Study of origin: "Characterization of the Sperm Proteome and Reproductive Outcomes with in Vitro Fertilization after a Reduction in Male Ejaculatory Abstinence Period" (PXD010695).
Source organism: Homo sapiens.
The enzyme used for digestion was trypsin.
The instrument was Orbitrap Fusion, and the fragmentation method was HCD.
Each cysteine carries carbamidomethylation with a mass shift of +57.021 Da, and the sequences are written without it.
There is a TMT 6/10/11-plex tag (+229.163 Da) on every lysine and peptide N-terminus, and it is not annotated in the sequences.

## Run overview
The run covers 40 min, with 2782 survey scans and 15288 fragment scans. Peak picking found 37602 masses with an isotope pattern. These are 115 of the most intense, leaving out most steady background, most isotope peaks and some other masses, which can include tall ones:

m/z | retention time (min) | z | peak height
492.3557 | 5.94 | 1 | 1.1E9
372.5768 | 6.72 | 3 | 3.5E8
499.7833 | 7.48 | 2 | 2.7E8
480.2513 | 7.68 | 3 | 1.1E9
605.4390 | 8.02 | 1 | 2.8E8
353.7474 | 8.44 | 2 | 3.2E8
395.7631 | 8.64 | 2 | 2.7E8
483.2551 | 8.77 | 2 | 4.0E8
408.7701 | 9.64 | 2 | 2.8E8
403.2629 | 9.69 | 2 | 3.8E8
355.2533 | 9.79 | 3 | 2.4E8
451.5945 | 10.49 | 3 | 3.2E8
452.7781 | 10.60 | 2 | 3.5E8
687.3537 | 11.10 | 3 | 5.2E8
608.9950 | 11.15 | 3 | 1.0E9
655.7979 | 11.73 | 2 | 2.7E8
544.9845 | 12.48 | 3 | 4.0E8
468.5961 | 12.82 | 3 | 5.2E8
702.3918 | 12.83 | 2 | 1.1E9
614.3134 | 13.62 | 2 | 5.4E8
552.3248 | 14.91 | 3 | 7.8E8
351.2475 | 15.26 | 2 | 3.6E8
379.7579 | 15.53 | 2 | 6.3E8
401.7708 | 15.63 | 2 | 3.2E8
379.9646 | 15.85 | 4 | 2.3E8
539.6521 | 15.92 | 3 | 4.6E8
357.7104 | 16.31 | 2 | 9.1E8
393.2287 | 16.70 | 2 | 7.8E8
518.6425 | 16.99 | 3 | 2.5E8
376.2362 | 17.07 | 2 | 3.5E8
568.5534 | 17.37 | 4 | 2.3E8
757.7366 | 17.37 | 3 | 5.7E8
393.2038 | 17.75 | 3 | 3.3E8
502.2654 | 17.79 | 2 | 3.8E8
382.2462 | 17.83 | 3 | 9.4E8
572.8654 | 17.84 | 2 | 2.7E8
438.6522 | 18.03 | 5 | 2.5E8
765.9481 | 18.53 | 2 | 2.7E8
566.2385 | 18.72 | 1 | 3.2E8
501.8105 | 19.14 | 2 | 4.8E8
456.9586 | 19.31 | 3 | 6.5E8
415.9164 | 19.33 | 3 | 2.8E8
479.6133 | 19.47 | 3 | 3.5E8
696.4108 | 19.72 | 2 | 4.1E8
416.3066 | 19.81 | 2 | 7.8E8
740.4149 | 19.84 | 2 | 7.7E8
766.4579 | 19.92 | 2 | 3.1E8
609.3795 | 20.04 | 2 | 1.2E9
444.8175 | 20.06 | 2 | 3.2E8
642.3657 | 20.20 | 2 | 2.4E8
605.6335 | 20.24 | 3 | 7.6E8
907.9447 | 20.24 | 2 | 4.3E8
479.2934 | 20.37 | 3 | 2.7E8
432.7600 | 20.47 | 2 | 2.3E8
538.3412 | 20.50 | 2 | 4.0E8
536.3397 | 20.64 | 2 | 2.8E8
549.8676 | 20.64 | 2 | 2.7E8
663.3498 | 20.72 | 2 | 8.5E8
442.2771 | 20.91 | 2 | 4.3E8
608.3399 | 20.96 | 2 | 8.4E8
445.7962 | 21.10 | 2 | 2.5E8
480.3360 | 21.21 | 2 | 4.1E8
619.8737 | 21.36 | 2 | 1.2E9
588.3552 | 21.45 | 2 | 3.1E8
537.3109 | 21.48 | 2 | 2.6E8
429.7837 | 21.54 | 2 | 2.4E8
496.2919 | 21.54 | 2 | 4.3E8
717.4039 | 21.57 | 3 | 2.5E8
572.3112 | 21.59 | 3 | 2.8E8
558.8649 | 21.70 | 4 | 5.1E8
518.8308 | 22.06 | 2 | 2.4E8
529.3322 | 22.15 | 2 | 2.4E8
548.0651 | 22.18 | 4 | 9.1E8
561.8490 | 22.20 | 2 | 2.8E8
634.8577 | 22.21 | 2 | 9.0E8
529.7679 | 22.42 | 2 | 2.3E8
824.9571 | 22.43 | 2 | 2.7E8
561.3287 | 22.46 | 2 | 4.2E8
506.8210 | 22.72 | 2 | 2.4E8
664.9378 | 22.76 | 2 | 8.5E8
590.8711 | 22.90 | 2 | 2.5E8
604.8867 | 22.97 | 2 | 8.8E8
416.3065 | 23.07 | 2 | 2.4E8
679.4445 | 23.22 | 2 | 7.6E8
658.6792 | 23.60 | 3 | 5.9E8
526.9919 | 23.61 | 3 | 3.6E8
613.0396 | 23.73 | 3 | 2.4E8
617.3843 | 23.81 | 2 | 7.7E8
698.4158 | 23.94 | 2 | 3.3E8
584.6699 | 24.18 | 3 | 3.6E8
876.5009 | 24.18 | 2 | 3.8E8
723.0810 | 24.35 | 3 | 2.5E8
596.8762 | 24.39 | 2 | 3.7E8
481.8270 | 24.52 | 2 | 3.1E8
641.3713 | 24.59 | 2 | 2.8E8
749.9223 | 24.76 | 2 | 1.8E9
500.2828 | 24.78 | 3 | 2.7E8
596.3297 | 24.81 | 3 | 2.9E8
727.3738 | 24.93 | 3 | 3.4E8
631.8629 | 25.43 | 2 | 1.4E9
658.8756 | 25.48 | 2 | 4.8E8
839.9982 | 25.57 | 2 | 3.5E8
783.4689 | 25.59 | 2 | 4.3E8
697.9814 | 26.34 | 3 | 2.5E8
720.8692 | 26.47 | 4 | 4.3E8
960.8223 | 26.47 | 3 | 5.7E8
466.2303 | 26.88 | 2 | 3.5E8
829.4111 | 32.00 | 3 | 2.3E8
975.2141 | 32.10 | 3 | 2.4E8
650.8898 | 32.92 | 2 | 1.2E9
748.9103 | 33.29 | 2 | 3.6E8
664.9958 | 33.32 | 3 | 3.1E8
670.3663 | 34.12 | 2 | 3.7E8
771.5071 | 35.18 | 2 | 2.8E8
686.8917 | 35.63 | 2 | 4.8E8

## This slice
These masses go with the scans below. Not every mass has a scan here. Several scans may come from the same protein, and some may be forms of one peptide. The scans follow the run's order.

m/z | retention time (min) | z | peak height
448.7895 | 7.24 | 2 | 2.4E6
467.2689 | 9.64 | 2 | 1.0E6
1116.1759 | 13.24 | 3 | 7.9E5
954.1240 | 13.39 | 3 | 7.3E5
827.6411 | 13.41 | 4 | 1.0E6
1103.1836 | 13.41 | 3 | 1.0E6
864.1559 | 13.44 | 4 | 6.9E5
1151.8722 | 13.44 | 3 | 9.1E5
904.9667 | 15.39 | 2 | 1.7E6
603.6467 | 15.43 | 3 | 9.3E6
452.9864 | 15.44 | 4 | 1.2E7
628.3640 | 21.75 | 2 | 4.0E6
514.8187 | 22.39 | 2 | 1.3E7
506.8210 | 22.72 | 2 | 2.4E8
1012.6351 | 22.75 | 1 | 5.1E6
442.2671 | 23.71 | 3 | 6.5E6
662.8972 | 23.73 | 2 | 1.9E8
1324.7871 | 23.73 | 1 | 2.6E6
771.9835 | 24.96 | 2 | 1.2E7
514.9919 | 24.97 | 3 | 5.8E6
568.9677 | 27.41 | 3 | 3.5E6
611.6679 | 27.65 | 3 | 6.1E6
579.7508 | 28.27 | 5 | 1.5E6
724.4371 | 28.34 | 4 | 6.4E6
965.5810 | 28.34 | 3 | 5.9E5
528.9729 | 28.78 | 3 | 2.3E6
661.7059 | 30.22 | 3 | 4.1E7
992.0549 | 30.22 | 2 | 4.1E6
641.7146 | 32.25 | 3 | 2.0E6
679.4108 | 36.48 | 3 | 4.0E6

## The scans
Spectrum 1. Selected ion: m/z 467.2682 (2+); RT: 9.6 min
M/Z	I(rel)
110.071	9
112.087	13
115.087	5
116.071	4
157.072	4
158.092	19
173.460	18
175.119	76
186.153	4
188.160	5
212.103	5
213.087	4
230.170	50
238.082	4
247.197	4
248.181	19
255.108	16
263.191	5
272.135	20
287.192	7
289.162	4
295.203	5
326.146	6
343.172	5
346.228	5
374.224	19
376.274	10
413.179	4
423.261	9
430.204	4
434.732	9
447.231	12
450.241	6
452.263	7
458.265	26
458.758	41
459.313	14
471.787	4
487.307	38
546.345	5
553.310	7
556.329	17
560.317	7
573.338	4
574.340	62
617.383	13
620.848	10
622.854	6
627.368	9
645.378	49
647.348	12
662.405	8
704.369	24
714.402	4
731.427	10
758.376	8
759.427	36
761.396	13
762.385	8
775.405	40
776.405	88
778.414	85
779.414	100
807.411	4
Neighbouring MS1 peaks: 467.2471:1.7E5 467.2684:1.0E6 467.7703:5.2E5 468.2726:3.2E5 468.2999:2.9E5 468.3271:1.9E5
Shortlist:
1) GSISANR | 95%
Protein: Cilia- and flagella-associated protein 74 (CFAP74, Q9C0B2) (or a close relative)
Explained peaks: 112.087 (immonium R-NH3); 158.092 (y1-NH3); 175.119 (y1); 230.170 (tag ion); 272.135 (y2-NH3); 287.192 (b1); 289.162 (y2); 343.172 (y3-NH3); 346.228 (a2); 374.224 (b2); 430.204 (y4-NH3); 447.231 (y4); 458.265 (prec-H2O^2+); 458.758 (prec-NH3^2+); 459.313 (a3); 487.307 (b3); 546.345 (a4); 556.329 (b4-H2O); 560.317 (y5); 574.340 (b4); 617.383 (a5); 627.368 (b5-H2O); 645.378 (b5); 647.348 (y6); 731.427 (a6); 759.427 (b6)

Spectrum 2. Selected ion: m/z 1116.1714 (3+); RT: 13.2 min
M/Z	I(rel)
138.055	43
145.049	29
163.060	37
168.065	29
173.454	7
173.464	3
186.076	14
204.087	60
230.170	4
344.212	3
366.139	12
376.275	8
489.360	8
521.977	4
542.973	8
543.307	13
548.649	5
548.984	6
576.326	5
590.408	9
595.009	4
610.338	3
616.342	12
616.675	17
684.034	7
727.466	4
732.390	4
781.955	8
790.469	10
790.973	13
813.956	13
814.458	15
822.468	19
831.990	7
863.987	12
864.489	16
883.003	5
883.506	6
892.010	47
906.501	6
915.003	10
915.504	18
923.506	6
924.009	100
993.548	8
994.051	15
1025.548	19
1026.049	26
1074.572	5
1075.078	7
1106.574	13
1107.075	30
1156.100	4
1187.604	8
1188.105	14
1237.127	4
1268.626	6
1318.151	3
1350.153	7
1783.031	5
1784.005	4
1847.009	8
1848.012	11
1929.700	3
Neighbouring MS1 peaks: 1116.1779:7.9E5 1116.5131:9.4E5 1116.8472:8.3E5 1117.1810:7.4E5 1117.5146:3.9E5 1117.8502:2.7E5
Shortlist:
1) NM[Oxidation]QIAN[Glycan:HexNAc2Hex8]HTLK | 90%
Protein: Angiotensin-converting enzyme (ACE, P12821)
Explained peaks: 138.055 (oxonium HexNAc fragment); 168.065 (oxonium HexNAc-2H2O); 186.076 (oxonium HexNAc-H2O); 204.087 (oxonium HexNAc); 230.170 (tag ion); 344.212 (b1); 366.139 (oxonium HexHexNAc); 376.275 (y1); 489.360 (y2); 548.649 (Y0^3+); 548.984 (Y0^3+ isotope); 590.408 (y3); 616.342 (Y1^3+); 616.675 (Y1^3+ isotope); 684.034 (Y2^3+); 727.466 (y4); 732.390 (b4); 822.468 (Y0^2+); 924.009 (Y1^2+); 1025.548 (Y2^2+); 1026.049 (Y2^2+ isotope); 1106.574 (Y3^2+); 1107.075 (Y3^2+ isotope); 1187.604 (Y4^2+); 1188.105 (Y4^2+ isotope); 1268.626 (Y5^2+); 1847.009 (Y1); 1848.012 (Y1 isotope)

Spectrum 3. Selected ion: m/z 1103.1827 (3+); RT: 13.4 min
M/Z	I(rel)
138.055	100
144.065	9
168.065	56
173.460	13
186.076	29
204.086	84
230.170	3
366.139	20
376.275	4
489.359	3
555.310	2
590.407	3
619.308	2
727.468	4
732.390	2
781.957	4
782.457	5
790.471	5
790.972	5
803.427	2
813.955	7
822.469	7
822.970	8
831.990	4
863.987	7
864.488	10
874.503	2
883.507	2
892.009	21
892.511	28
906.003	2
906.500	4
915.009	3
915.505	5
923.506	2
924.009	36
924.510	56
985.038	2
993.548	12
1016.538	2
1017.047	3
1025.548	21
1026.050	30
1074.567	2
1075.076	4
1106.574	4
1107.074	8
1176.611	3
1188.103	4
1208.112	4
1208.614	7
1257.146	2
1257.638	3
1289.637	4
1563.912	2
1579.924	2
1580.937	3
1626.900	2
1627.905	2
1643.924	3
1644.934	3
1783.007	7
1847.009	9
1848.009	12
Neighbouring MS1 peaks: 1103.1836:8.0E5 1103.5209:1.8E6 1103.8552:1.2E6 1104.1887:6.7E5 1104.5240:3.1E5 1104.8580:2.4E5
Shortlist:
1) NM[Oxidation]QIAN[Glycan:HexNAc5Hex4]HTLK | 90%
Protein: Angiotensin-converting enzyme (ACE, P12821)
Explained peaks: 138.055 (oxonium HexNAc fragment); 144.065 (oxonium HexNAc fragment); 168.065 (oxonium HexNAc-2H2O); 186.076 (oxonium HexNAc-H2O); 204.086 (oxonium HexNAc); 230.170 (tag ion); 366.139 (oxonium HexHexNAc); 376.275 (y1); 489.359 (y2); 555.310 (b3-CH4SO); 590.407 (y3); 619.308 (b3); 727.468 (y4); 732.390 (b4); 803.427 (b5); 822.469 (Y0^2+); 822.970 (Y0^2+ isotope); 924.009 (Y1^2+); 924.510 (Y1^2+ isotope); 1025.548 (Y2^2+); 1026.050 (Y2^2+ isotope); 1106.574 (Y3^2+); 1107.074 (Y3^2+ isotope); 1643.924 (Y0); 1644.934 (Y0 isotope); 1847.009 (Y1); 1848.009 (Y1 isotope)

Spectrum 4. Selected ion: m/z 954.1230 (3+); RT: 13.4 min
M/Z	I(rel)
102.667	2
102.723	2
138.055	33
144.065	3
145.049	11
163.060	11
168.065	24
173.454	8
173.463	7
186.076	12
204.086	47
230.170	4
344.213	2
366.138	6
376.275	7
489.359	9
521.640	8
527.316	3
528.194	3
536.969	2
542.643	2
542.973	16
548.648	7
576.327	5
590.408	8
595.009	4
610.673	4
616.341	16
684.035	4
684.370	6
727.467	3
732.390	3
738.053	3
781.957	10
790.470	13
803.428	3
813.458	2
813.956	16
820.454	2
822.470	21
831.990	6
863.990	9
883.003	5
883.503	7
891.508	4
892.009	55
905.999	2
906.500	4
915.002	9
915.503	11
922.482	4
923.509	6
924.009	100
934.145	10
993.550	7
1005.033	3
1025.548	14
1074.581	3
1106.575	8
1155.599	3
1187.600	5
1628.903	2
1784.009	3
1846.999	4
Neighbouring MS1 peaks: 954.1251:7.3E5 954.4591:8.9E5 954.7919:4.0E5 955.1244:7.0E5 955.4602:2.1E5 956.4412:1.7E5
Shortlist:
1) NM[Oxidation]QIAN[Glycan:HexNAc2Hex5]HTLK | 90%
Protein: Angiotensin-converting enzyme (ACE, P12821)
Explained peaks: 138.055 (oxonium HexNAc fragment); 144.065 (oxonium HexNAc fragment); 168.065 (oxonium HexNAc-2H2O); 186.076 (oxonium HexNAc-H2O); 204.086 (oxonium HexNAc); 230.170 (tag ion); 344.213 (b1); 366.138 (oxonium HexHexNAc); 376.275 (y1); 489.359 (y2); 528.194 (oxonium Hex2HexNAc); 548.648 (Y0^3+); 590.408 (y3); 616.341 (Y1^3+); 684.035 (Y2^3+); 684.370 (Y2^3+ isotope); 727.467 (y4); 732.390 (b4); 738.053 (Y3^3+); 803.428 (b5); 822.470 (Y0^2+); 924.009 (Y1^2+); 1025.548 (Y2^2+); 1106.575 (Y3^2+); 1187.600 (Y4^2+); 1846.999 (Y1)

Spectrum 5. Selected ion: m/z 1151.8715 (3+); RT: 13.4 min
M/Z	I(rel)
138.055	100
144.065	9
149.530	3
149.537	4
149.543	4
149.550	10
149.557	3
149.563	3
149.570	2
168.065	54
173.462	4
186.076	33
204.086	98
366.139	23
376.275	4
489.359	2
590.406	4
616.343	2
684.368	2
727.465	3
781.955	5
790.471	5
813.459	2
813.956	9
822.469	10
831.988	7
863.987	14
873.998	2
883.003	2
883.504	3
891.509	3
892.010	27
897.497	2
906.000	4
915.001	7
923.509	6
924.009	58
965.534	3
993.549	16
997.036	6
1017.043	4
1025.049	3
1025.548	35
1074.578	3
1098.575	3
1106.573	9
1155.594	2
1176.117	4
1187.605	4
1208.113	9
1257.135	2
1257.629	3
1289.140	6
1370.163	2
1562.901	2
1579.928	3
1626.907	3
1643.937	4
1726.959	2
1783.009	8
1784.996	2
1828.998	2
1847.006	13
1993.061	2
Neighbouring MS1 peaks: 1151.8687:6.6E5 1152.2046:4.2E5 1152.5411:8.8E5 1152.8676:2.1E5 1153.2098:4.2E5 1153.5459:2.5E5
Shortlist:
1) NM[Oxidation]QIAN[Glycan:HexNAc5Hex4Fuc1]HTLK | 90%
Protein: Angiotensin-converting enzyme (ACE, P12821)
Explained peaks: 138.055 (oxonium HexNAc fragment); 144.065 (oxonium HexNAc fragment); 168.065 (oxonium HexNAc-2H2O); 186.076 (oxonium HexNAc-H2O); 204.086 (oxonium HexNAc); 366.139 (oxonium HexHexNAc); 376.275 (y1); 489.359 (y2); 590.406 (y3); 616.343 (Y1^3+); 727.465 (y4); 822.469 (Y0^2+); 924.009 (Y1^2+); 997.036 (Y1+Fuc^2+); 1025.548 (Y2^2+); 1098.575 (Y2+Fuc^2+); 1106.573 (Y3^2+); 1187.605 (Y4^2+); 1643.937 (Y0); 1847.006 (Y1); 1993.061 (Y1+Fuc)

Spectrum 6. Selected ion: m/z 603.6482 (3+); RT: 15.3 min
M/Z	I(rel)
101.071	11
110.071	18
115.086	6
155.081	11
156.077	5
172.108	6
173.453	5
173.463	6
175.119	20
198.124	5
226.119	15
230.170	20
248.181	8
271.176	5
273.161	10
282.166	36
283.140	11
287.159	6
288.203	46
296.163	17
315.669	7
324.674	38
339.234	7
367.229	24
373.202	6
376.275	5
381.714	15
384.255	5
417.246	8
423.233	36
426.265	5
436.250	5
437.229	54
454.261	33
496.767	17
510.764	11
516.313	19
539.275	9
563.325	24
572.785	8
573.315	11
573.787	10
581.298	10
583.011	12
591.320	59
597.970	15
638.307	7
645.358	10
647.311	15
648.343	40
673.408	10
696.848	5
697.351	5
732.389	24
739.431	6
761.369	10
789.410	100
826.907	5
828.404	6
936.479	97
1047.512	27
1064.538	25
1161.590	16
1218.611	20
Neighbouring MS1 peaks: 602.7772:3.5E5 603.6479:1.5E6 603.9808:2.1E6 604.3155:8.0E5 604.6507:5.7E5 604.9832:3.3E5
Shortlist:
1) HSHGPQFGSEVELR | 99%
Protein: Angiotensin-converting enzyme (ACE, P12821)
Explained peaks: 101.071 (immonium Q); 110.071 (immonium H); 155.081 (internal-GP); 175.119 (y1); 198.124 (internal-PQ-CO); 226.119 (internal-PQ); 230.170 (tag ion); 271.176 (y2-NH3); 283.140 (internal-GPQ); 287.159 (b3-H2O^2+); 288.203 (y2); 296.163 (b3^2+); 315.669 (b4-H2O^2+); 324.674 (b4^2+); 339.234 (a1); 367.229 (b1); 373.202 (b5^2+); 417.246 (y3); 426.265 (a2); 436.250 (b2-H2O); 437.229 (b6^2+); 454.261 (b2); 510.764 (b7^2+); 516.313 (y4); 539.275 (b8^2+); 563.325 (a3); 572.785 (y10-NH3^2+); 573.315 (b3-H2O); 573.787 (b9-H2O^2+); 581.298 (y10^2+); 591.320 (b3); 597.970 (prec-NH3^3+); 638.307 (b10-H2O^2+); 645.358 (y5); 647.311 (b10^2+); 648.343 (b4); 696.848 (b11^2+); 697.351 (b11^2+ isotope); 732.389 (y6); 761.369 (b12^2+); 789.410 (y7); 936.479 (y8); 1047.512 (y9-NH3); 1064.538 (y9); 1161.590 (y10); 1218.611 (y11)

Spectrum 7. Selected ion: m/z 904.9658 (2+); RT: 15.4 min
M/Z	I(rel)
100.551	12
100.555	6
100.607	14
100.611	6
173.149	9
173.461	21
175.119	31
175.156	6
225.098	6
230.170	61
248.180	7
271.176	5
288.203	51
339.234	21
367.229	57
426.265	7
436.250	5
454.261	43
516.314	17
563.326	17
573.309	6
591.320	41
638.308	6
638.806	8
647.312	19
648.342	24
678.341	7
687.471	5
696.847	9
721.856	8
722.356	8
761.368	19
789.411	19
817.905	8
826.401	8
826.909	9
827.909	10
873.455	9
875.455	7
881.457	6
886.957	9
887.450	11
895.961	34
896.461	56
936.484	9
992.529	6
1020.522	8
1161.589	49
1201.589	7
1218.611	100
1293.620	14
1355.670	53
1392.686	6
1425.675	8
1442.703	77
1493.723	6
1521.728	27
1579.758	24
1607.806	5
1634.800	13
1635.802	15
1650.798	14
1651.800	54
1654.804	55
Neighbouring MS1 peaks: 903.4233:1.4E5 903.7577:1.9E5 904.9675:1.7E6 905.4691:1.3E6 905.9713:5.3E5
The same neutral mass as scan 6, at another charge and at about the same time. The peaks in common include scan 6's b12^2+, y1, y2, y4, y7, y8, y10 and y11.
Shortlist:
1) HSHGPQFGSEVELR | 99%
Protein: Angiotensin-converting enzyme (ACE, P12821)
Explained peaks: 175.119 (y1); 225.098 (internal-SH); 230.170 (tag ion); 271.176 (y2-NH3); 288.203 (y2); 339.234 (a1); 367.229 (b1); 426.265 (a2); 436.250 (b2-H2O); 454.261 (b2); 516.314 (y4); 563.326 (a3); 573.309 (b3-H2O); 591.320 (b3); 638.308 (b10-H2O^2+); 638.806 (b10-H2O^2+ isotope); 647.312 (b10^2+); 648.342 (b4); 678.341 (y12^2+); 696.847 (b11^2+); 721.856 (y13^2+); 722.356 (y13^2+ isotope); 761.368 (b12^2+); 789.411 (y7); 817.905 (b13^2+); 873.455 (b6); 895.961 (prec-H2O^2+); 896.461 (prec-NH3^2+); 936.484 (y8); 992.529 (a7); 1020.522 (b7); 1161.589 (y10); 1201.589 (y11-NH3); 1218.611 (y11); 1293.620 (b10); 1355.670 (y12); 1392.686 (b11); 1425.675 (y13-NH3); 1442.703 (y13); 1521.728 (b12); 1634.800 (b13); 1635.802 (b13 isotope)

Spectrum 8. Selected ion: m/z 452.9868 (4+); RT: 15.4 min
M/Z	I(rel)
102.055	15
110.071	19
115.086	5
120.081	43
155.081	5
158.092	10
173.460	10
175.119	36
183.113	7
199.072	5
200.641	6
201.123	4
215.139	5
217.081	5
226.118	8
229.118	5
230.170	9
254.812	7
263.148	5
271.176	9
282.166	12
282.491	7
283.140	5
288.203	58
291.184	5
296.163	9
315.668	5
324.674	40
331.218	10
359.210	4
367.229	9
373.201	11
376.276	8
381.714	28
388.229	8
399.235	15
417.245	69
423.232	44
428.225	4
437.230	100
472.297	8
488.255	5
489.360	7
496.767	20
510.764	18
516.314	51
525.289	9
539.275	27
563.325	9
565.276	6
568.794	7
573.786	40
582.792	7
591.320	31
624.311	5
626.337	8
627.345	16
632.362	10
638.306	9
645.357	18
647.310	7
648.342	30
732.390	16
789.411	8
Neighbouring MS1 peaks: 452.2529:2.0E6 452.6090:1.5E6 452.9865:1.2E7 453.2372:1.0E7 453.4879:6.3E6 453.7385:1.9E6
The same neutral mass as scan 7, in a different charge state and at about the same time. The peaks in common include scan 7's b1, b3, b4, b10^2+, y1, y2, y4 and y7.
Shortlist:
1) HSHGPQFGSEVELR | 99%
Protein: Angiotensin-converting enzyme (ACE, P12821)
Explained peaks: 102.055 (immonium E); 110.071 (immonium H); 120.081 (immonium F); 155.081 (internal-GP); 158.092 (y1-NH3); 175.119 (y1); 199.072 (internal-SE-H2O); 201.123 (internal-EV-CO); 217.081 (internal-SE); 226.118 (internal-PQ); 229.118 (internal-EV); 230.170 (tag ion); 271.176 (y2-NH3); 283.140 (internal-GPQ); 288.203 (y2); 296.163 (b3^2+); 315.668 (b4-H2O^2+); 324.674 (b4^2+); 367.229 (b1); 373.201 (b5^2+); 399.235 (y3-H2O); 417.245 (y3); 428.225 (b6-H2O^2+); 437.230 (b6^2+); 510.764 (b7^2+); 516.314 (y4); 539.275 (b8^2+); 563.325 (a3); 573.786 (b9-H2O^2+); 582.792 (b9^2+); 591.320 (b3); 627.345 (y5-H2O); 638.306 (b10-H2O^2+); 645.357 (y5); 647.310 (b10^2+); 648.342 (b4); 732.390 (y6); 789.411 (y7)
Looks chimeric with: TPFGPTHVNR (3+), giving 388.229 (y3); 525.289 (y4); 626.337 (y5); 632.362 (b4)

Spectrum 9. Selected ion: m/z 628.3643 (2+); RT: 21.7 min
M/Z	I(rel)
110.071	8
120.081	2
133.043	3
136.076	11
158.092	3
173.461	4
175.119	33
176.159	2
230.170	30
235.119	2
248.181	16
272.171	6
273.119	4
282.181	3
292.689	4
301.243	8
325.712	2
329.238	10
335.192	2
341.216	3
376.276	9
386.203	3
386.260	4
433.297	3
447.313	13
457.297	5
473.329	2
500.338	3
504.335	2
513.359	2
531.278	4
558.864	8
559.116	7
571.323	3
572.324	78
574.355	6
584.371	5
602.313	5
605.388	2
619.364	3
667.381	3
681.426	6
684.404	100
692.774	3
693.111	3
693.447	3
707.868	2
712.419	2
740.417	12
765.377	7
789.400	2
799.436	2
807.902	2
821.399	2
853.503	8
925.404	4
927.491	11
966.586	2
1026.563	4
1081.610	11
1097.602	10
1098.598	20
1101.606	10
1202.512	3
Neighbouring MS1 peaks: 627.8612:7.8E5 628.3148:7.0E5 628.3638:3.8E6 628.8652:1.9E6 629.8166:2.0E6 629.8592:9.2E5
Shortlist:
1) VGADPALLDR | 99%
Protein: Nuclear factor NF-kappa-B p100 subunit (NFKB2, Q00653)
Explained peaks: 158.092 (y1-NH3); 175.119 (y1); 230.170 (tag ion); 273.119 (y2-NH3); 282.181 (internal-PAL); 301.243 (a1); 329.238 (b1); 386.203 (y3-NH3); 386.260 (b2); 457.297 (b3); 572.324 (b4); 619.364 (prec-H2O^2+); 667.381 (y6-NH3); 684.404 (y6); 712.419 (a6); 740.417 (b6); 799.436 (y7); 853.503 (b7); 927.491 (y9); 966.586 (b8); 1081.610 (b9)

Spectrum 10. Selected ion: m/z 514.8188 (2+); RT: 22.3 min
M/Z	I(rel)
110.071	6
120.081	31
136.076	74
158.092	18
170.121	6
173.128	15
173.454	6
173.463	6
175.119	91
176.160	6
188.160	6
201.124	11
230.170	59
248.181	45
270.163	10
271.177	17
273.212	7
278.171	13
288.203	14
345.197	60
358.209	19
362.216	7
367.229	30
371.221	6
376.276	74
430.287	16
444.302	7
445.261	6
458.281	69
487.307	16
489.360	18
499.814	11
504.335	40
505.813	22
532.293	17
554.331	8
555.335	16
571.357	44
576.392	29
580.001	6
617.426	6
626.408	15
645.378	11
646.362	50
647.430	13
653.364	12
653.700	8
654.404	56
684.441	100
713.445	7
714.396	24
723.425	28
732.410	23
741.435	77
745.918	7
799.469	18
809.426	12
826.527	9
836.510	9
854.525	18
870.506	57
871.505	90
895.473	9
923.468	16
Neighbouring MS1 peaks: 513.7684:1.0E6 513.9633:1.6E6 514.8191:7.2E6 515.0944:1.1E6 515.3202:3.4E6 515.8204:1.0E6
Shortlist:
1) DLPVSLR | 99%
Protein: Angiotensin-converting enzyme (ACE, P12821)
Explained peaks: 158.092 (y1-NH3); 173.128 (internal-SL-CO); 175.119 (y1); 201.124 (internal-SL); 230.170 (tag ion); 271.177 (y2-NH3); 288.203 (y2); 345.197 (b1); 358.209 (y3-NH3); 430.287 (a2); 458.281 (b2); 505.813 (prec-H2O^2+); 554.331 (y5-NH3); 555.335 (b3); 571.357 (y5); 626.408 (a4); 654.404 (b4); 684.441 (y6); 713.445 (a5); 723.425 (b5-H2O); 741.435 (b5); 826.527 (a6); 836.510 (b6-H2O); 854.525 (b6)

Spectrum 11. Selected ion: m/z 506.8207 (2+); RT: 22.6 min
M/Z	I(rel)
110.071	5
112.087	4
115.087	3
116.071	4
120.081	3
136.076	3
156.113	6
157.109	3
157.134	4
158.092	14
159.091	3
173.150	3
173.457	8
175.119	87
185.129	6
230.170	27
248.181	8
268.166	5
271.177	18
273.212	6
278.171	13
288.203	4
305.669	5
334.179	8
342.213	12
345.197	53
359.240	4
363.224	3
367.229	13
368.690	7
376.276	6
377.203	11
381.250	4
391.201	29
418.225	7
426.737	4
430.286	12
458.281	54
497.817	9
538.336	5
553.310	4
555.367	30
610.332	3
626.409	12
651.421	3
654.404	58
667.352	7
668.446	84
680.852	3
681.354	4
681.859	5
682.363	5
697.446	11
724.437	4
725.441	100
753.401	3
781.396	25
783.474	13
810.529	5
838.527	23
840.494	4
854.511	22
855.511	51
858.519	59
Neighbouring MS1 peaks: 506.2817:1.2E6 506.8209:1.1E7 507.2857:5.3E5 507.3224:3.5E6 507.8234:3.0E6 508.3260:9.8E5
Shortlist:
1) DLPVALR | 90%
Protein: Angiotensin-converting enzyme (ACE, P12821)
Explained peaks: 112.087 (immonium R-NH3); 157.109 (y1-H2O); 157.134 (internal-AL-CO); 158.092 (y1-NH3); 175.119 (y1); 185.129 (internal-AL); 230.170 (tag ion); 268.166 (internal-PVA); 271.177 (y2-NH3); 288.203 (y2); 342.213 (y3-NH3); 345.197 (b1); 359.240 (y3); 381.250 (internal-LPVA); 430.286 (a2); 458.281 (b2); 497.817 (prec-H2O^2+); 538.336 (y5-NH3); 555.367 (y5); 626.409 (a4); 651.421 (y6-NH3); 654.404 (b4); 668.446 (y6); 697.446 (a5); 725.441 (b5); 810.529 (a6); 838.527 (b6)

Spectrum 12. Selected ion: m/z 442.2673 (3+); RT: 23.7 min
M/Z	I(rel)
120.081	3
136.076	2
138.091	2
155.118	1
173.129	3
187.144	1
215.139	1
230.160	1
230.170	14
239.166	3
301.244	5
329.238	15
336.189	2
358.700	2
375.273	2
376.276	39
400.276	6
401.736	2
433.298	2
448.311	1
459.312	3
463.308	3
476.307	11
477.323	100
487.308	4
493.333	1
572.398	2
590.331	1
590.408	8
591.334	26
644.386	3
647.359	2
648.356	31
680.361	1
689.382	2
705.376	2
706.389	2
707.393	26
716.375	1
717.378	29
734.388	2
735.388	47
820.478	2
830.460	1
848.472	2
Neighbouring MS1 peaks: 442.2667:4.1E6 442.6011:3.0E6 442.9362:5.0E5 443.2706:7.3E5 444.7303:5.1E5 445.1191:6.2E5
Shortlist:
1) VFDGSITK | 99%
Protein: Angiotensin-converting enzyme (ACE, P12821)
Explained peaks: 120.081 (immonium F); 187.144 (internal-IT-CO); 215.139 (internal-IT); 230.160 (y2-H2O^2+); 230.170 (tag ion); 239.166 (y2^2+); 301.244 (a1); 329.238 (b1); 376.276 (y1); 448.311 (a2); 459.312 (y2-H2O); 476.307 (b2); 477.323 (y2); 572.398 (y3-H2O); 590.408 (y3); 591.334 (b3); 648.356 (b4); 707.393 (a5); 717.378 (b5-H2O); 735.388 (b5); 820.478 (a6); 830.460 (b6-H2O); 848.472 (b6)

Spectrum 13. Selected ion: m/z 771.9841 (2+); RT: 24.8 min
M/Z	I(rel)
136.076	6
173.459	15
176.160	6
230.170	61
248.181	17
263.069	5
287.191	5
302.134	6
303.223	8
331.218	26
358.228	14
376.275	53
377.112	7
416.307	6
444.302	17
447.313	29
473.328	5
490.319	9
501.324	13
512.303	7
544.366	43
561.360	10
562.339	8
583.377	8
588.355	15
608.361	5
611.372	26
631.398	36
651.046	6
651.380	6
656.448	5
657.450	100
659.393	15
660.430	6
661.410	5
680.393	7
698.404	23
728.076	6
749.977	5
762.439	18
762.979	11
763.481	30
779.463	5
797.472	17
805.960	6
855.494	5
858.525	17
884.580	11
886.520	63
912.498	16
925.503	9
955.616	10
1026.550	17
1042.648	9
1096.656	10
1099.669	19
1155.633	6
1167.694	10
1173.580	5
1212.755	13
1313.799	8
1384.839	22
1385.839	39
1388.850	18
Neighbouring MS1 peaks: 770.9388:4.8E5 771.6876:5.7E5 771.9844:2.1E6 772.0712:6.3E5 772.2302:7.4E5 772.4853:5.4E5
Shortlist:
1) TLGSANLPLAK | 99%
Protein: Angiotensin-converting enzyme (ACE, P12821)
Explained peaks: 230.170 (tag ion); 303.223 (a1); 331.218 (b1); 376.275 (y1); 416.307 (a2); 444.302 (b2); 447.313 (y2); 473.328 (a3); 501.324 (b3); 588.355 (b4); 631.398 (a5); 657.450 (y4); 659.393 (b5); 762.979 (prec-H2O^2+); 858.525 (a7); 884.580 (y6); 886.520 (b7); 955.616 (y7); 1042.648 (y8); 1096.656 (b9); 1099.669 (y9); 1167.694 (b10); 1212.755 (y10)

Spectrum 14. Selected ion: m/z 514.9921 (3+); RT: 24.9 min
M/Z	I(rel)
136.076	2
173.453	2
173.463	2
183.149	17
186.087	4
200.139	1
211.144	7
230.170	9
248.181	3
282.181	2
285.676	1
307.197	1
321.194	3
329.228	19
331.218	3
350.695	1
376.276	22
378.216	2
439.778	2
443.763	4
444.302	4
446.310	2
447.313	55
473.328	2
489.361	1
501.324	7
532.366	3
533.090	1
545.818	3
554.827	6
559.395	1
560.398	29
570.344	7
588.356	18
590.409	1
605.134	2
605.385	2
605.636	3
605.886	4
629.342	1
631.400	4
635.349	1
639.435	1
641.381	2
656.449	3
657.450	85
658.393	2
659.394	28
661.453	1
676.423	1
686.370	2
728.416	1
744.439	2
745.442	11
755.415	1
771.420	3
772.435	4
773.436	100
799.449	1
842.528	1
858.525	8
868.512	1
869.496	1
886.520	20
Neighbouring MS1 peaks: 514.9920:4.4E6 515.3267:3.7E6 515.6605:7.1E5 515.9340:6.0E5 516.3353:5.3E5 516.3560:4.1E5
The same neutral mass as scan 13, in a different charge state and at about the same time. The peaks in common include that scan's b2, b3, b4, b5, b7, y1, y2 and y4.
Shortlist:
1) TLGSANLPLAK | 99%
Protein: Angiotensin-converting enzyme (ACE, P12821)
Explained peaks: 183.149 (internal-LP-CO); 186.087 (internal-AN); 211.144 (internal-LP); 230.170 (tag ion); 282.181 (internal-PLA); 329.228 (y4^2+); 331.218 (b1); 376.276 (y1); 444.302 (b2); 447.313 (y2); 473.328 (a3); 501.324 (b3); 560.398 (y3); 570.344 (b4-H2O); 588.356 (b4); 631.400 (a5); 639.435 (y4-H2O); 641.381 (b5-H2O); 657.450 (y4); 659.394 (b5); 745.442 (a6); 773.436 (b6); 858.525 (a7); 868.512 (b7-H2O); 869.496 (b7-NH3); 886.520 (b7)

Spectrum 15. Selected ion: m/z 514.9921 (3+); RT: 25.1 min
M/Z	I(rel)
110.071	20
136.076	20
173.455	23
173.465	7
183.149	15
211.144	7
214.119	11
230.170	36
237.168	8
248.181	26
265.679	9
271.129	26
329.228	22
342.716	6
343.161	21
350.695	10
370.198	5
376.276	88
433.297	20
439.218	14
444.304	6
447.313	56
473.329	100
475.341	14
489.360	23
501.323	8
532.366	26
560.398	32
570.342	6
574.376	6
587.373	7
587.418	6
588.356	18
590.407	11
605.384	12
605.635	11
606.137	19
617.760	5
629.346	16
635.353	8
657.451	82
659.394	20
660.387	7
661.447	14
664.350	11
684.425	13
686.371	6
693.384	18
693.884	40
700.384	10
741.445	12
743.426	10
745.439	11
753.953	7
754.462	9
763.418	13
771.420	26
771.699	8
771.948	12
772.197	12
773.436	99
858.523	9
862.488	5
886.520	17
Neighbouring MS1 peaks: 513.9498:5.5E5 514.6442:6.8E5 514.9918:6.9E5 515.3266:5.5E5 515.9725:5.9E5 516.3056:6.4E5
The same precursor as scan 14 and at about the same time. Shared peaks include scan 14's b5, b6, b7, y1, y2, y3, y4 and y4^2+.
Shortlist:
1) TLGSANLPLAK | 99%
Protein: Angiotensin-converting enzyme (ACE, P12821)
Explained peaks: 183.149 (internal-LP-CO); 211.144 (internal-LP); 230.170 (tag ion); 329.228 (y4^2+); 376.276 (y1); 444.304 (b2); 447.313 (y2); 473.329 (a3); 501.323 (b3); 560.398 (y3); 570.342 (b4-H2O); 588.356 (b4); 657.451 (y4); 659.394 (b5); 745.439 (a6); 773.436 (b6); 858.523 (a7); 886.520 (b7)

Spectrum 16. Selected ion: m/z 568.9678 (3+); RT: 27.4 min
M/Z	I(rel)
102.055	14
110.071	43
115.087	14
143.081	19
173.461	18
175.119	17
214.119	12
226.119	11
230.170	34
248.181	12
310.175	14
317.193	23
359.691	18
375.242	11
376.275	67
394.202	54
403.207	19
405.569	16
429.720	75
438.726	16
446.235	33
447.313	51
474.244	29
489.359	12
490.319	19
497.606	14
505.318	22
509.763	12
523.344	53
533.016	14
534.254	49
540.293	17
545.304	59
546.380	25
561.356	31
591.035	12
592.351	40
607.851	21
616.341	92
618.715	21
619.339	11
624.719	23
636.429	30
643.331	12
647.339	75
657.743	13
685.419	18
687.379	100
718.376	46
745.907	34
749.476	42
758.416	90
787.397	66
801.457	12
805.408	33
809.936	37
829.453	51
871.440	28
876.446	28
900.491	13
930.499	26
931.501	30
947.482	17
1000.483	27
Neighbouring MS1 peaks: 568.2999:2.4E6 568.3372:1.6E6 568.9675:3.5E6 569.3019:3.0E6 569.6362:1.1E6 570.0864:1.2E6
Shortlist:
1) CSGIASAAAAAVEAAR | 99%
Protein: Nicotinate-nucleotide pyrophosphorylase [carboxylating] (QPRT, Q15274)
Explained peaks: 102.055 (immonium E); 175.119 (y1); 214.119 (internal-AAA); 230.170 (tag ion); 317.193 (y3); 446.235 (y4); 534.254 (b3); 545.304 (y5); 616.341 (y6); 647.339 (b4); 687.379 (y7); 718.376 (b5); 758.416 (y8); 787.397 (b6-H2O); 805.408 (b6); 829.453 (y9); 876.446 (b7); 900.491 (y10); 947.482 (b8)

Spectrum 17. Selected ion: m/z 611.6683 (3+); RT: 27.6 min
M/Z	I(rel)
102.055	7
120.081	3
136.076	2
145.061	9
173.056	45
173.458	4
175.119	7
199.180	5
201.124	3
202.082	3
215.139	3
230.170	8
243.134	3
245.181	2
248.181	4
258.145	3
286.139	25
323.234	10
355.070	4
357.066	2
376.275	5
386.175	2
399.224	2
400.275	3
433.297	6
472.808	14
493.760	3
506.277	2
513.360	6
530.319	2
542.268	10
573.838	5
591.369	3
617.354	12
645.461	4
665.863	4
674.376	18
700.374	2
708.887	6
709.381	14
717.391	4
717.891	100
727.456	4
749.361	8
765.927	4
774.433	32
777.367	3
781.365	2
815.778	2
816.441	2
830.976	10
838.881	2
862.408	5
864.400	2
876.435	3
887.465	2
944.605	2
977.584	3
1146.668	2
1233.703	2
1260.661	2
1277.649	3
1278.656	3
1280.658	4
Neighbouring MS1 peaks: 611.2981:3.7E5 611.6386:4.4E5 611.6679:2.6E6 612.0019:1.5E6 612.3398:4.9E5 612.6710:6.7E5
Shortlist: not identified

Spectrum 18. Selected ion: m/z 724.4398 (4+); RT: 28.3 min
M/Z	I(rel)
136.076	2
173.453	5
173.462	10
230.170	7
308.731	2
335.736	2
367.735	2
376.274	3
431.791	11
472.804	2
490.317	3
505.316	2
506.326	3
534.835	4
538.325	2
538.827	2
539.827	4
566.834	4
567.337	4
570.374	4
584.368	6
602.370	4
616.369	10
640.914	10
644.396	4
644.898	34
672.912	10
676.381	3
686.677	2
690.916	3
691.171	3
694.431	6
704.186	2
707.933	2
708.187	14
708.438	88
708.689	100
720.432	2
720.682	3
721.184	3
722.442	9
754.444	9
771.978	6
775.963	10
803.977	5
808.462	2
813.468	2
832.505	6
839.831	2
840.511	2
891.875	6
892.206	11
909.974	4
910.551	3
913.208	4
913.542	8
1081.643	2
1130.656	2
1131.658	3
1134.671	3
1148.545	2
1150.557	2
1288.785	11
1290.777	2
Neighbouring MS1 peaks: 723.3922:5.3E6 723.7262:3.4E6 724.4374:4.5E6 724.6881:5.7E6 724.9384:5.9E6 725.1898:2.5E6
Shortlist:
1) M[Oxidation]KPLMGVIYVPLTDKEK | 98%
Protein: Protein-L-isoaspartate(D-aspartate) O-methyltransferase (PCMT1, P22061)
Explained peaks: 136.076 (immonium Y); 230.170 (tag ion); 367.735 (b2^2+); 376.274 (y1); 431.791 (y3^2+); 472.804 (b4^2+); 505.316 (y2); 538.325 (b5^2+); 538.827 (b5^2+ isotope); 539.827 (y5^2+); 566.834 (b6^2+); 567.337 (b6^2+ isotope); 616.369 (b7^2+); 644.898 (y7^2+); 672.912 (b8^2+); 694.431 (y8^2+); 708.438 (prec-CH4SO^4+); 708.689 (prec-CH4SO^4+ isotope); 754.444 (b9^2+); 775.963 (y9^2+); 803.977 (b10^2+); 832.505 (y10^2+); 910.551 (y12^2+); 1288.785 (y7)

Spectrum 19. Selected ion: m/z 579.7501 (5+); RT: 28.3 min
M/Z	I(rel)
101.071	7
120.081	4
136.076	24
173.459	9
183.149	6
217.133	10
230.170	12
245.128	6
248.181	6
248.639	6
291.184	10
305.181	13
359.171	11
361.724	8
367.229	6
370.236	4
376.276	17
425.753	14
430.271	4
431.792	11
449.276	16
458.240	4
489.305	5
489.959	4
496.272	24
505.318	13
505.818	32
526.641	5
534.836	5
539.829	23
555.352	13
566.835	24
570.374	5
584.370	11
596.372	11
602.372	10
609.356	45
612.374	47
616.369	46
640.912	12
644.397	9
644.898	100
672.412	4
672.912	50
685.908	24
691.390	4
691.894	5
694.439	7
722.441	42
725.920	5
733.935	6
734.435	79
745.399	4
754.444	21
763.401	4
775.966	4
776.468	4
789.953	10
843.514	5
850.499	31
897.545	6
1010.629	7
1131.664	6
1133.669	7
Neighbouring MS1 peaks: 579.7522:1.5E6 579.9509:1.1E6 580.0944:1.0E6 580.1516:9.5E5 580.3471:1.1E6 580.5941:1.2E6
The same neutral mass as scan 18, in a different charge state and at about the same time. Shared peaks include that scan's b9^2+, y1, y2, y3^2+, y5^2+, y7^2+, y8^2+ and y9^2+.
Shortlist:
1) M[Oxidation]KPLMGVIYVPLTDKEK | 75%
2) MKPLM[Oxidation]GVIYVPLTDKEK | 25%
Protein: Protein-L-isoaspartate(D-aspartate) O-methyltransferase (PCMT1, P22061)
Explained peaks (top candidate): 136.076 (immonium Y); 230.170 (tag ion); 376.276 (y1); 430.271 (y7^3+); 431.792 (y3^2+); 489.305 (y4^2+); 505.318 (y2); 539.829 (y5^2+); 566.835 (b6^2+); 596.372 (y6^2+); 616.369 (b7^2+); 644.898 (y7^2+); 672.912 (b8^2+); 694.439 (y8^2+); 754.444 (b9^2+); 775.966 (y9^2+); 776.468 (y9^2+ isotope)

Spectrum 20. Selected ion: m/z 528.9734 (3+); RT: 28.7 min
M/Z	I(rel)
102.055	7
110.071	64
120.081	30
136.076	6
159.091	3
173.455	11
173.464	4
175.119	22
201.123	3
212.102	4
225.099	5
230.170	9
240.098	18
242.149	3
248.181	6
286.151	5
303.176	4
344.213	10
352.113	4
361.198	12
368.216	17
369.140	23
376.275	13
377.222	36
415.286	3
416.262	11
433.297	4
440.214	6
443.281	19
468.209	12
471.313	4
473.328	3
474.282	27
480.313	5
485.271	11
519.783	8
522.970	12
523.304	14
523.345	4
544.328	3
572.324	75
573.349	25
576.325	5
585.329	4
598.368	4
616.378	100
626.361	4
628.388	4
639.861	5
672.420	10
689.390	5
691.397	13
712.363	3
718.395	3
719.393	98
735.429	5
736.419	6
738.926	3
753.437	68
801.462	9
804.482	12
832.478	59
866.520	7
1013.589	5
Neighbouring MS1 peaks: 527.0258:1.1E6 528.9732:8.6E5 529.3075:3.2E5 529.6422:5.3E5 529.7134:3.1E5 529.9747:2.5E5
Shortlist:
1) NVEFIHSLLQR | 99%
Protein: Protein DOP1B (DOP1B, Q9Y3R5)
Explained peaks: 102.055 (immonium E); 110.071 (immonium H); 120.081 (immonium F); 175.119 (y1); 201.123 (internal-SL); 225.099 (internal-HS); 230.170 (tag ion); 242.149 (internal-LQ); 286.151 (y2-NH3); 303.176 (y2); 344.213 (b1); 368.216 (y6-H2O^2+); 377.222 (y6^2+); 415.286 (a2); 416.262 (y3); 443.281 (b2); 485.271 (b6^2+); 519.783 (b7-H2O^2+); 522.970 (prec-H2O^3+); 523.304 (prec-H2O^3+ isotope); 544.328 (a3); 572.324 (b3); 576.325 (b8-H2O^2+); 585.329 (b8^2+); 598.368 (y5-H2O); 616.378 (y5); 691.397 (a4); 719.393 (b4); 735.429 (y6-H2O); 753.437 (y6); 804.482 (a5); 832.478 (b5); 866.520 (y7); 1013.589 (y8)

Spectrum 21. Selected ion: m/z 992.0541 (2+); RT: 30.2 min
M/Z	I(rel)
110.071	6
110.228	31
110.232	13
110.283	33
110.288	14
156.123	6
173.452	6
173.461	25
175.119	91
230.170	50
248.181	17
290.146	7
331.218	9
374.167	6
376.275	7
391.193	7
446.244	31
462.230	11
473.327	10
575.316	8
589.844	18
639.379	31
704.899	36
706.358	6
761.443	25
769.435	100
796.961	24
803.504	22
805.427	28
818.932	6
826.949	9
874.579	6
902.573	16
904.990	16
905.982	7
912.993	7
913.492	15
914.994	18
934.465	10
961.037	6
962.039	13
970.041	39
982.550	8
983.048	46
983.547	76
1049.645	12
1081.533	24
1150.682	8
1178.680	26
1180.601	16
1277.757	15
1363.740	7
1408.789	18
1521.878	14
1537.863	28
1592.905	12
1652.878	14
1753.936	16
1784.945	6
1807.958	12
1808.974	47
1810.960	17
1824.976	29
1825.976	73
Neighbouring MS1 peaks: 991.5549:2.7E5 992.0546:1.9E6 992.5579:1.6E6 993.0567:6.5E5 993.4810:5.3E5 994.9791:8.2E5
Shortlist:
1) TDKVFEVMLATDR | 99%
Protein: Protein-L-isoaspartate(D-aspartate) O-methyltransferase (PCMT1, P22061)
Explained peaks: 175.119 (y1); 230.170 (tag ion); 290.146 (y2); 331.218 (b1); 374.167 (y3-NH3); 391.193 (y3); 446.244 (b2); 462.230 (y4); 575.316 (y5); 589.844 (b6^2+); 639.379 (b7^2+); 704.899 (b8^2+); 706.358 (y6); 761.443 (b9^2+); 769.435 (y11^2+); 796.961 (b10^2+); 803.504 (b3); 805.427 (y7); 826.949 (y12^2+); 874.579 (a4); 902.573 (b4); 904.990 (b12^2+); 934.465 (y8); 983.048 (prec-H2O^2+); 983.547 (prec-NH3^2+); 1049.645 (b5); 1081.533 (y9); 1150.682 (a6); 1178.680 (b6); 1180.601 (y10); 1277.757 (b7); 1408.789 (b8); 1521.878 (b9); 1537.863 (y11); 1592.905 (b10); 1652.878 (y12); 1808.974 (b12)

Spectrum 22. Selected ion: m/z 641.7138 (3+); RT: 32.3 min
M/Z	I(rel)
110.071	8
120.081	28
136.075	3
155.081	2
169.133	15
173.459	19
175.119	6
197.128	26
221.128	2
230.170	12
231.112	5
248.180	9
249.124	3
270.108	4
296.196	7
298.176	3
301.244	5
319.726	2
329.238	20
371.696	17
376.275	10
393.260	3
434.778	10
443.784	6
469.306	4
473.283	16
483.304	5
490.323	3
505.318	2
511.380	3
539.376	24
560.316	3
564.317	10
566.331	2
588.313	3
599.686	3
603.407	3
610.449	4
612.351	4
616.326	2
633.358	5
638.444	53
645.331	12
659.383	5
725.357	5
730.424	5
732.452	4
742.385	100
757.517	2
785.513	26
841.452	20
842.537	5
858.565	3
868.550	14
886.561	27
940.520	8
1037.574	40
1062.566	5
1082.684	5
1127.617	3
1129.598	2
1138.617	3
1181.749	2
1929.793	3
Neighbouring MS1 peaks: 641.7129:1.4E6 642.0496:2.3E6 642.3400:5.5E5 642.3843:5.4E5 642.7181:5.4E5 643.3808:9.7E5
Shortlist:
1) VPIVFTPVVPGDVQAR | 99%
Protein: Cilia- and flagella-associated protein 74 (CFAP74, Q9C0B2)
Explained peaks: 120.081 (immonium F); 155.081 (internal-PG); 169.133 (internal-PV-CO); 175.119 (y1); 197.128 (internal-PV); 221.128 (internal-FT-CO); 230.170 (tag ion); 231.112 (internal-FT-H2O); 249.124 (internal-FT); 270.108 (internal-PGD); 296.196 (internal-PVV); 298.176 (internal-TPV); 301.244 (a1); 329.238 (b1); 371.696 (y7^2+); 473.283 (y4); 511.380 (a3); 539.376 (b3); 588.313 (y5); 610.449 (a4); 638.444 (b4); 645.331 (y6); 725.357 (y7-NH3); 742.385 (y7); 757.517 (a5); 785.513 (b5); 841.452 (y8); 858.565 (a6); 868.550 (b6-H2O); 886.561 (b6); 940.520 (y9); 1037.574 (y10); 1082.684 (b8); 1138.617 (y11); 1181.749 (b9)

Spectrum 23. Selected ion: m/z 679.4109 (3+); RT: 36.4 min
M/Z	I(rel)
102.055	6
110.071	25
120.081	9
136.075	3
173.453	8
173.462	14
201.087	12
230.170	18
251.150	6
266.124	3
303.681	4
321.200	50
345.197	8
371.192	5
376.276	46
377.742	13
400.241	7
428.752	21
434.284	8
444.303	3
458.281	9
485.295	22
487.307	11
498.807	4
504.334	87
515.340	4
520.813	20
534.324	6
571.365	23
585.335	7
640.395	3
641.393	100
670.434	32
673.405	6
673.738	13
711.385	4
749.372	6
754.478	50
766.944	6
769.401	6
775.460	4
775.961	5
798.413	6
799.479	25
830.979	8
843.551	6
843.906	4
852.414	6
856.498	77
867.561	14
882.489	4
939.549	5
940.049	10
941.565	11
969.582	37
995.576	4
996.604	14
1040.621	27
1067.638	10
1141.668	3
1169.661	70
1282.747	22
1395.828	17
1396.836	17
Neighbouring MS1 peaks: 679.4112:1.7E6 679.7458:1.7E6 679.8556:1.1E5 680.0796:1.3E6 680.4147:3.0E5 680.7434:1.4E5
Shortlist:
1) DLLVEGLAEILHQK | 99%
Protein: Protein DOP1B (DOP1B, Q9Y3R5)
Explained peaks: 102.055 (immonium E); 110.071 (immonium H); 201.087 (internal-AE); 230.170 (tag ion); 251.150 (internal-LH); 266.124 (internal-HQ); 321.200 (y3^2+); 345.197 (b1); 371.192 (internal-EGLA); 376.276 (y1); 377.742 (y4^2+); 434.284 (y5^2+); 458.281 (b2); 487.307 (y2-NH3); 498.807 (y6^2+); 504.334 (y2); 534.324 (y7^2+); 571.365 (b3); 641.393 (y3); 670.434 (b4); 673.405 (prec-H2O^3+); 673.738 (prec-NH3^3+); 754.478 (y4); 766.944 (b12^2+); 799.479 (b5); 830.979 (b13^2+); 856.498 (b6); 867.561 (y5); 969.582 (b7); 996.604 (y6); 1040.621 (b8); 1067.638 (y7); 1141.668 (a9); 1169.661 (b9); 1282.747 (b10); 1395.828 (b11); 1396.836 (b11 isotope)

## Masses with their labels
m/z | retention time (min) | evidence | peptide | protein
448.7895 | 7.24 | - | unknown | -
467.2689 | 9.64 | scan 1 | GSISANR | CFAP74 (or a close relative)
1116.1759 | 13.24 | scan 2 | NM[Oxidation]QIAN[Glycan:HexNAc2Hex8]HTLK | ACE
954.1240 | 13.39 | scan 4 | NM[Oxidation]QIAN[Glycan:HexNAc2Hex5]HTLK | ACE
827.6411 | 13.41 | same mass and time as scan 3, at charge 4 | NM[Oxidation]QIAN[Glycan:HexNAc5Hex4]HTLK | ACE
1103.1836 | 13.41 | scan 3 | NM[Oxidation]QIAN[Glycan:HexNAc5Hex4]HTLK | ACE
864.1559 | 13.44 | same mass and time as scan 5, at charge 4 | NM[Oxidation]QIAN[Glycan:HexNAc5Hex4Fuc1]HTLK | ACE
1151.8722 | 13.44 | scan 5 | NM[Oxidation]QIAN[Glycan:HexNAc5Hex4Fuc1]HTLK | ACE
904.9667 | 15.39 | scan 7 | HSHGPQFGSEVELR | ACE
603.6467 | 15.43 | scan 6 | HSHGPQFGSEVELR | ACE
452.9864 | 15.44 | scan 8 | HSHGPQFGSEVELR | ACE
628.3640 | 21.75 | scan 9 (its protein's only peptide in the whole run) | VGADPALLDR | NFKB2 (rests on one peptide)
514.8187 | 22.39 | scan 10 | DLPVSLR | ACE
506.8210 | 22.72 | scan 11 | DLPVALR | ACE
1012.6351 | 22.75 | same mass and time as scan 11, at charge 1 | DLPVALR | ACE
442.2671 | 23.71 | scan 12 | VFDGSITK | ACE
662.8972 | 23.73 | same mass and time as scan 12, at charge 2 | VFDGSITK | ACE
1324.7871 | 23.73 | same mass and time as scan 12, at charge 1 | VFDGSITK | ACE
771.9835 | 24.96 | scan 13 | TLGSANLPLAK | ACE
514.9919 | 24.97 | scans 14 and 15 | TLGSANLPLAK | ACE
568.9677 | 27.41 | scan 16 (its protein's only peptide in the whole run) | CSGIASAAAAAVEAAR | QPRT (rests on one peptide)
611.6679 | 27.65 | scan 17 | unknown | -
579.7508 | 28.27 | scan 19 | M[Oxidation]KPLMGVIYVPLTDKEK (site uncertain) | PCMT1
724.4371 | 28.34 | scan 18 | M[Oxidation]KPLMGVIYVPLTDKEK | PCMT1
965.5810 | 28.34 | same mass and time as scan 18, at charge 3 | M[Oxidation]KPLMGVIYVPLTDKEK | PCMT1
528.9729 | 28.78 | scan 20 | NVEFIHSLLQR | DOP1B
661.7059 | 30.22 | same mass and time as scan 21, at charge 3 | TDKVFEVMLATDR | PCMT1
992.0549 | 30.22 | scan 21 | TDKVFEVMLATDR | PCMT1
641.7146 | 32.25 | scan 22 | VPIVFTPVVPGDVQAR | CFAP74
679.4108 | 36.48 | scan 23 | DLLVEGLAEILHQK | DOP1B

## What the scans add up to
- Scans 1 and 22: 2 peptides of Cilia- and flagella-associated protein 74 (CFAP74, Q9C0B2). These scans cover residues 290-296 and 761-776 of its 1584 residues. 1 of the peptides could also come from a close relative.
- Scans 2, 3, 4, 5, 6, 7, 8, 10, 11, 12, 13, 14 and 15: 6 peptides of Angiotensin-converting enzyme (ACE, P12821). These scans cover residues 126-136, 403-409, 690-699, 1001-1007, 1076-1083 and 1291-1304 of its 1306 residues.
- Scans 18, 19 and 21: 2 peptides of Protein-L-isoaspartate(D-aspartate) O-methyltransferase (PCMT1, P22061). These scans cover residues 25-37 and 205-221 of its 227 residues.
- Scans 20 and 23: 2 peptides of Protein DOP1B (DOP1B, Q9Y3R5). These scans cover residues 334-347 and 1370-1380 of its 2298 residues.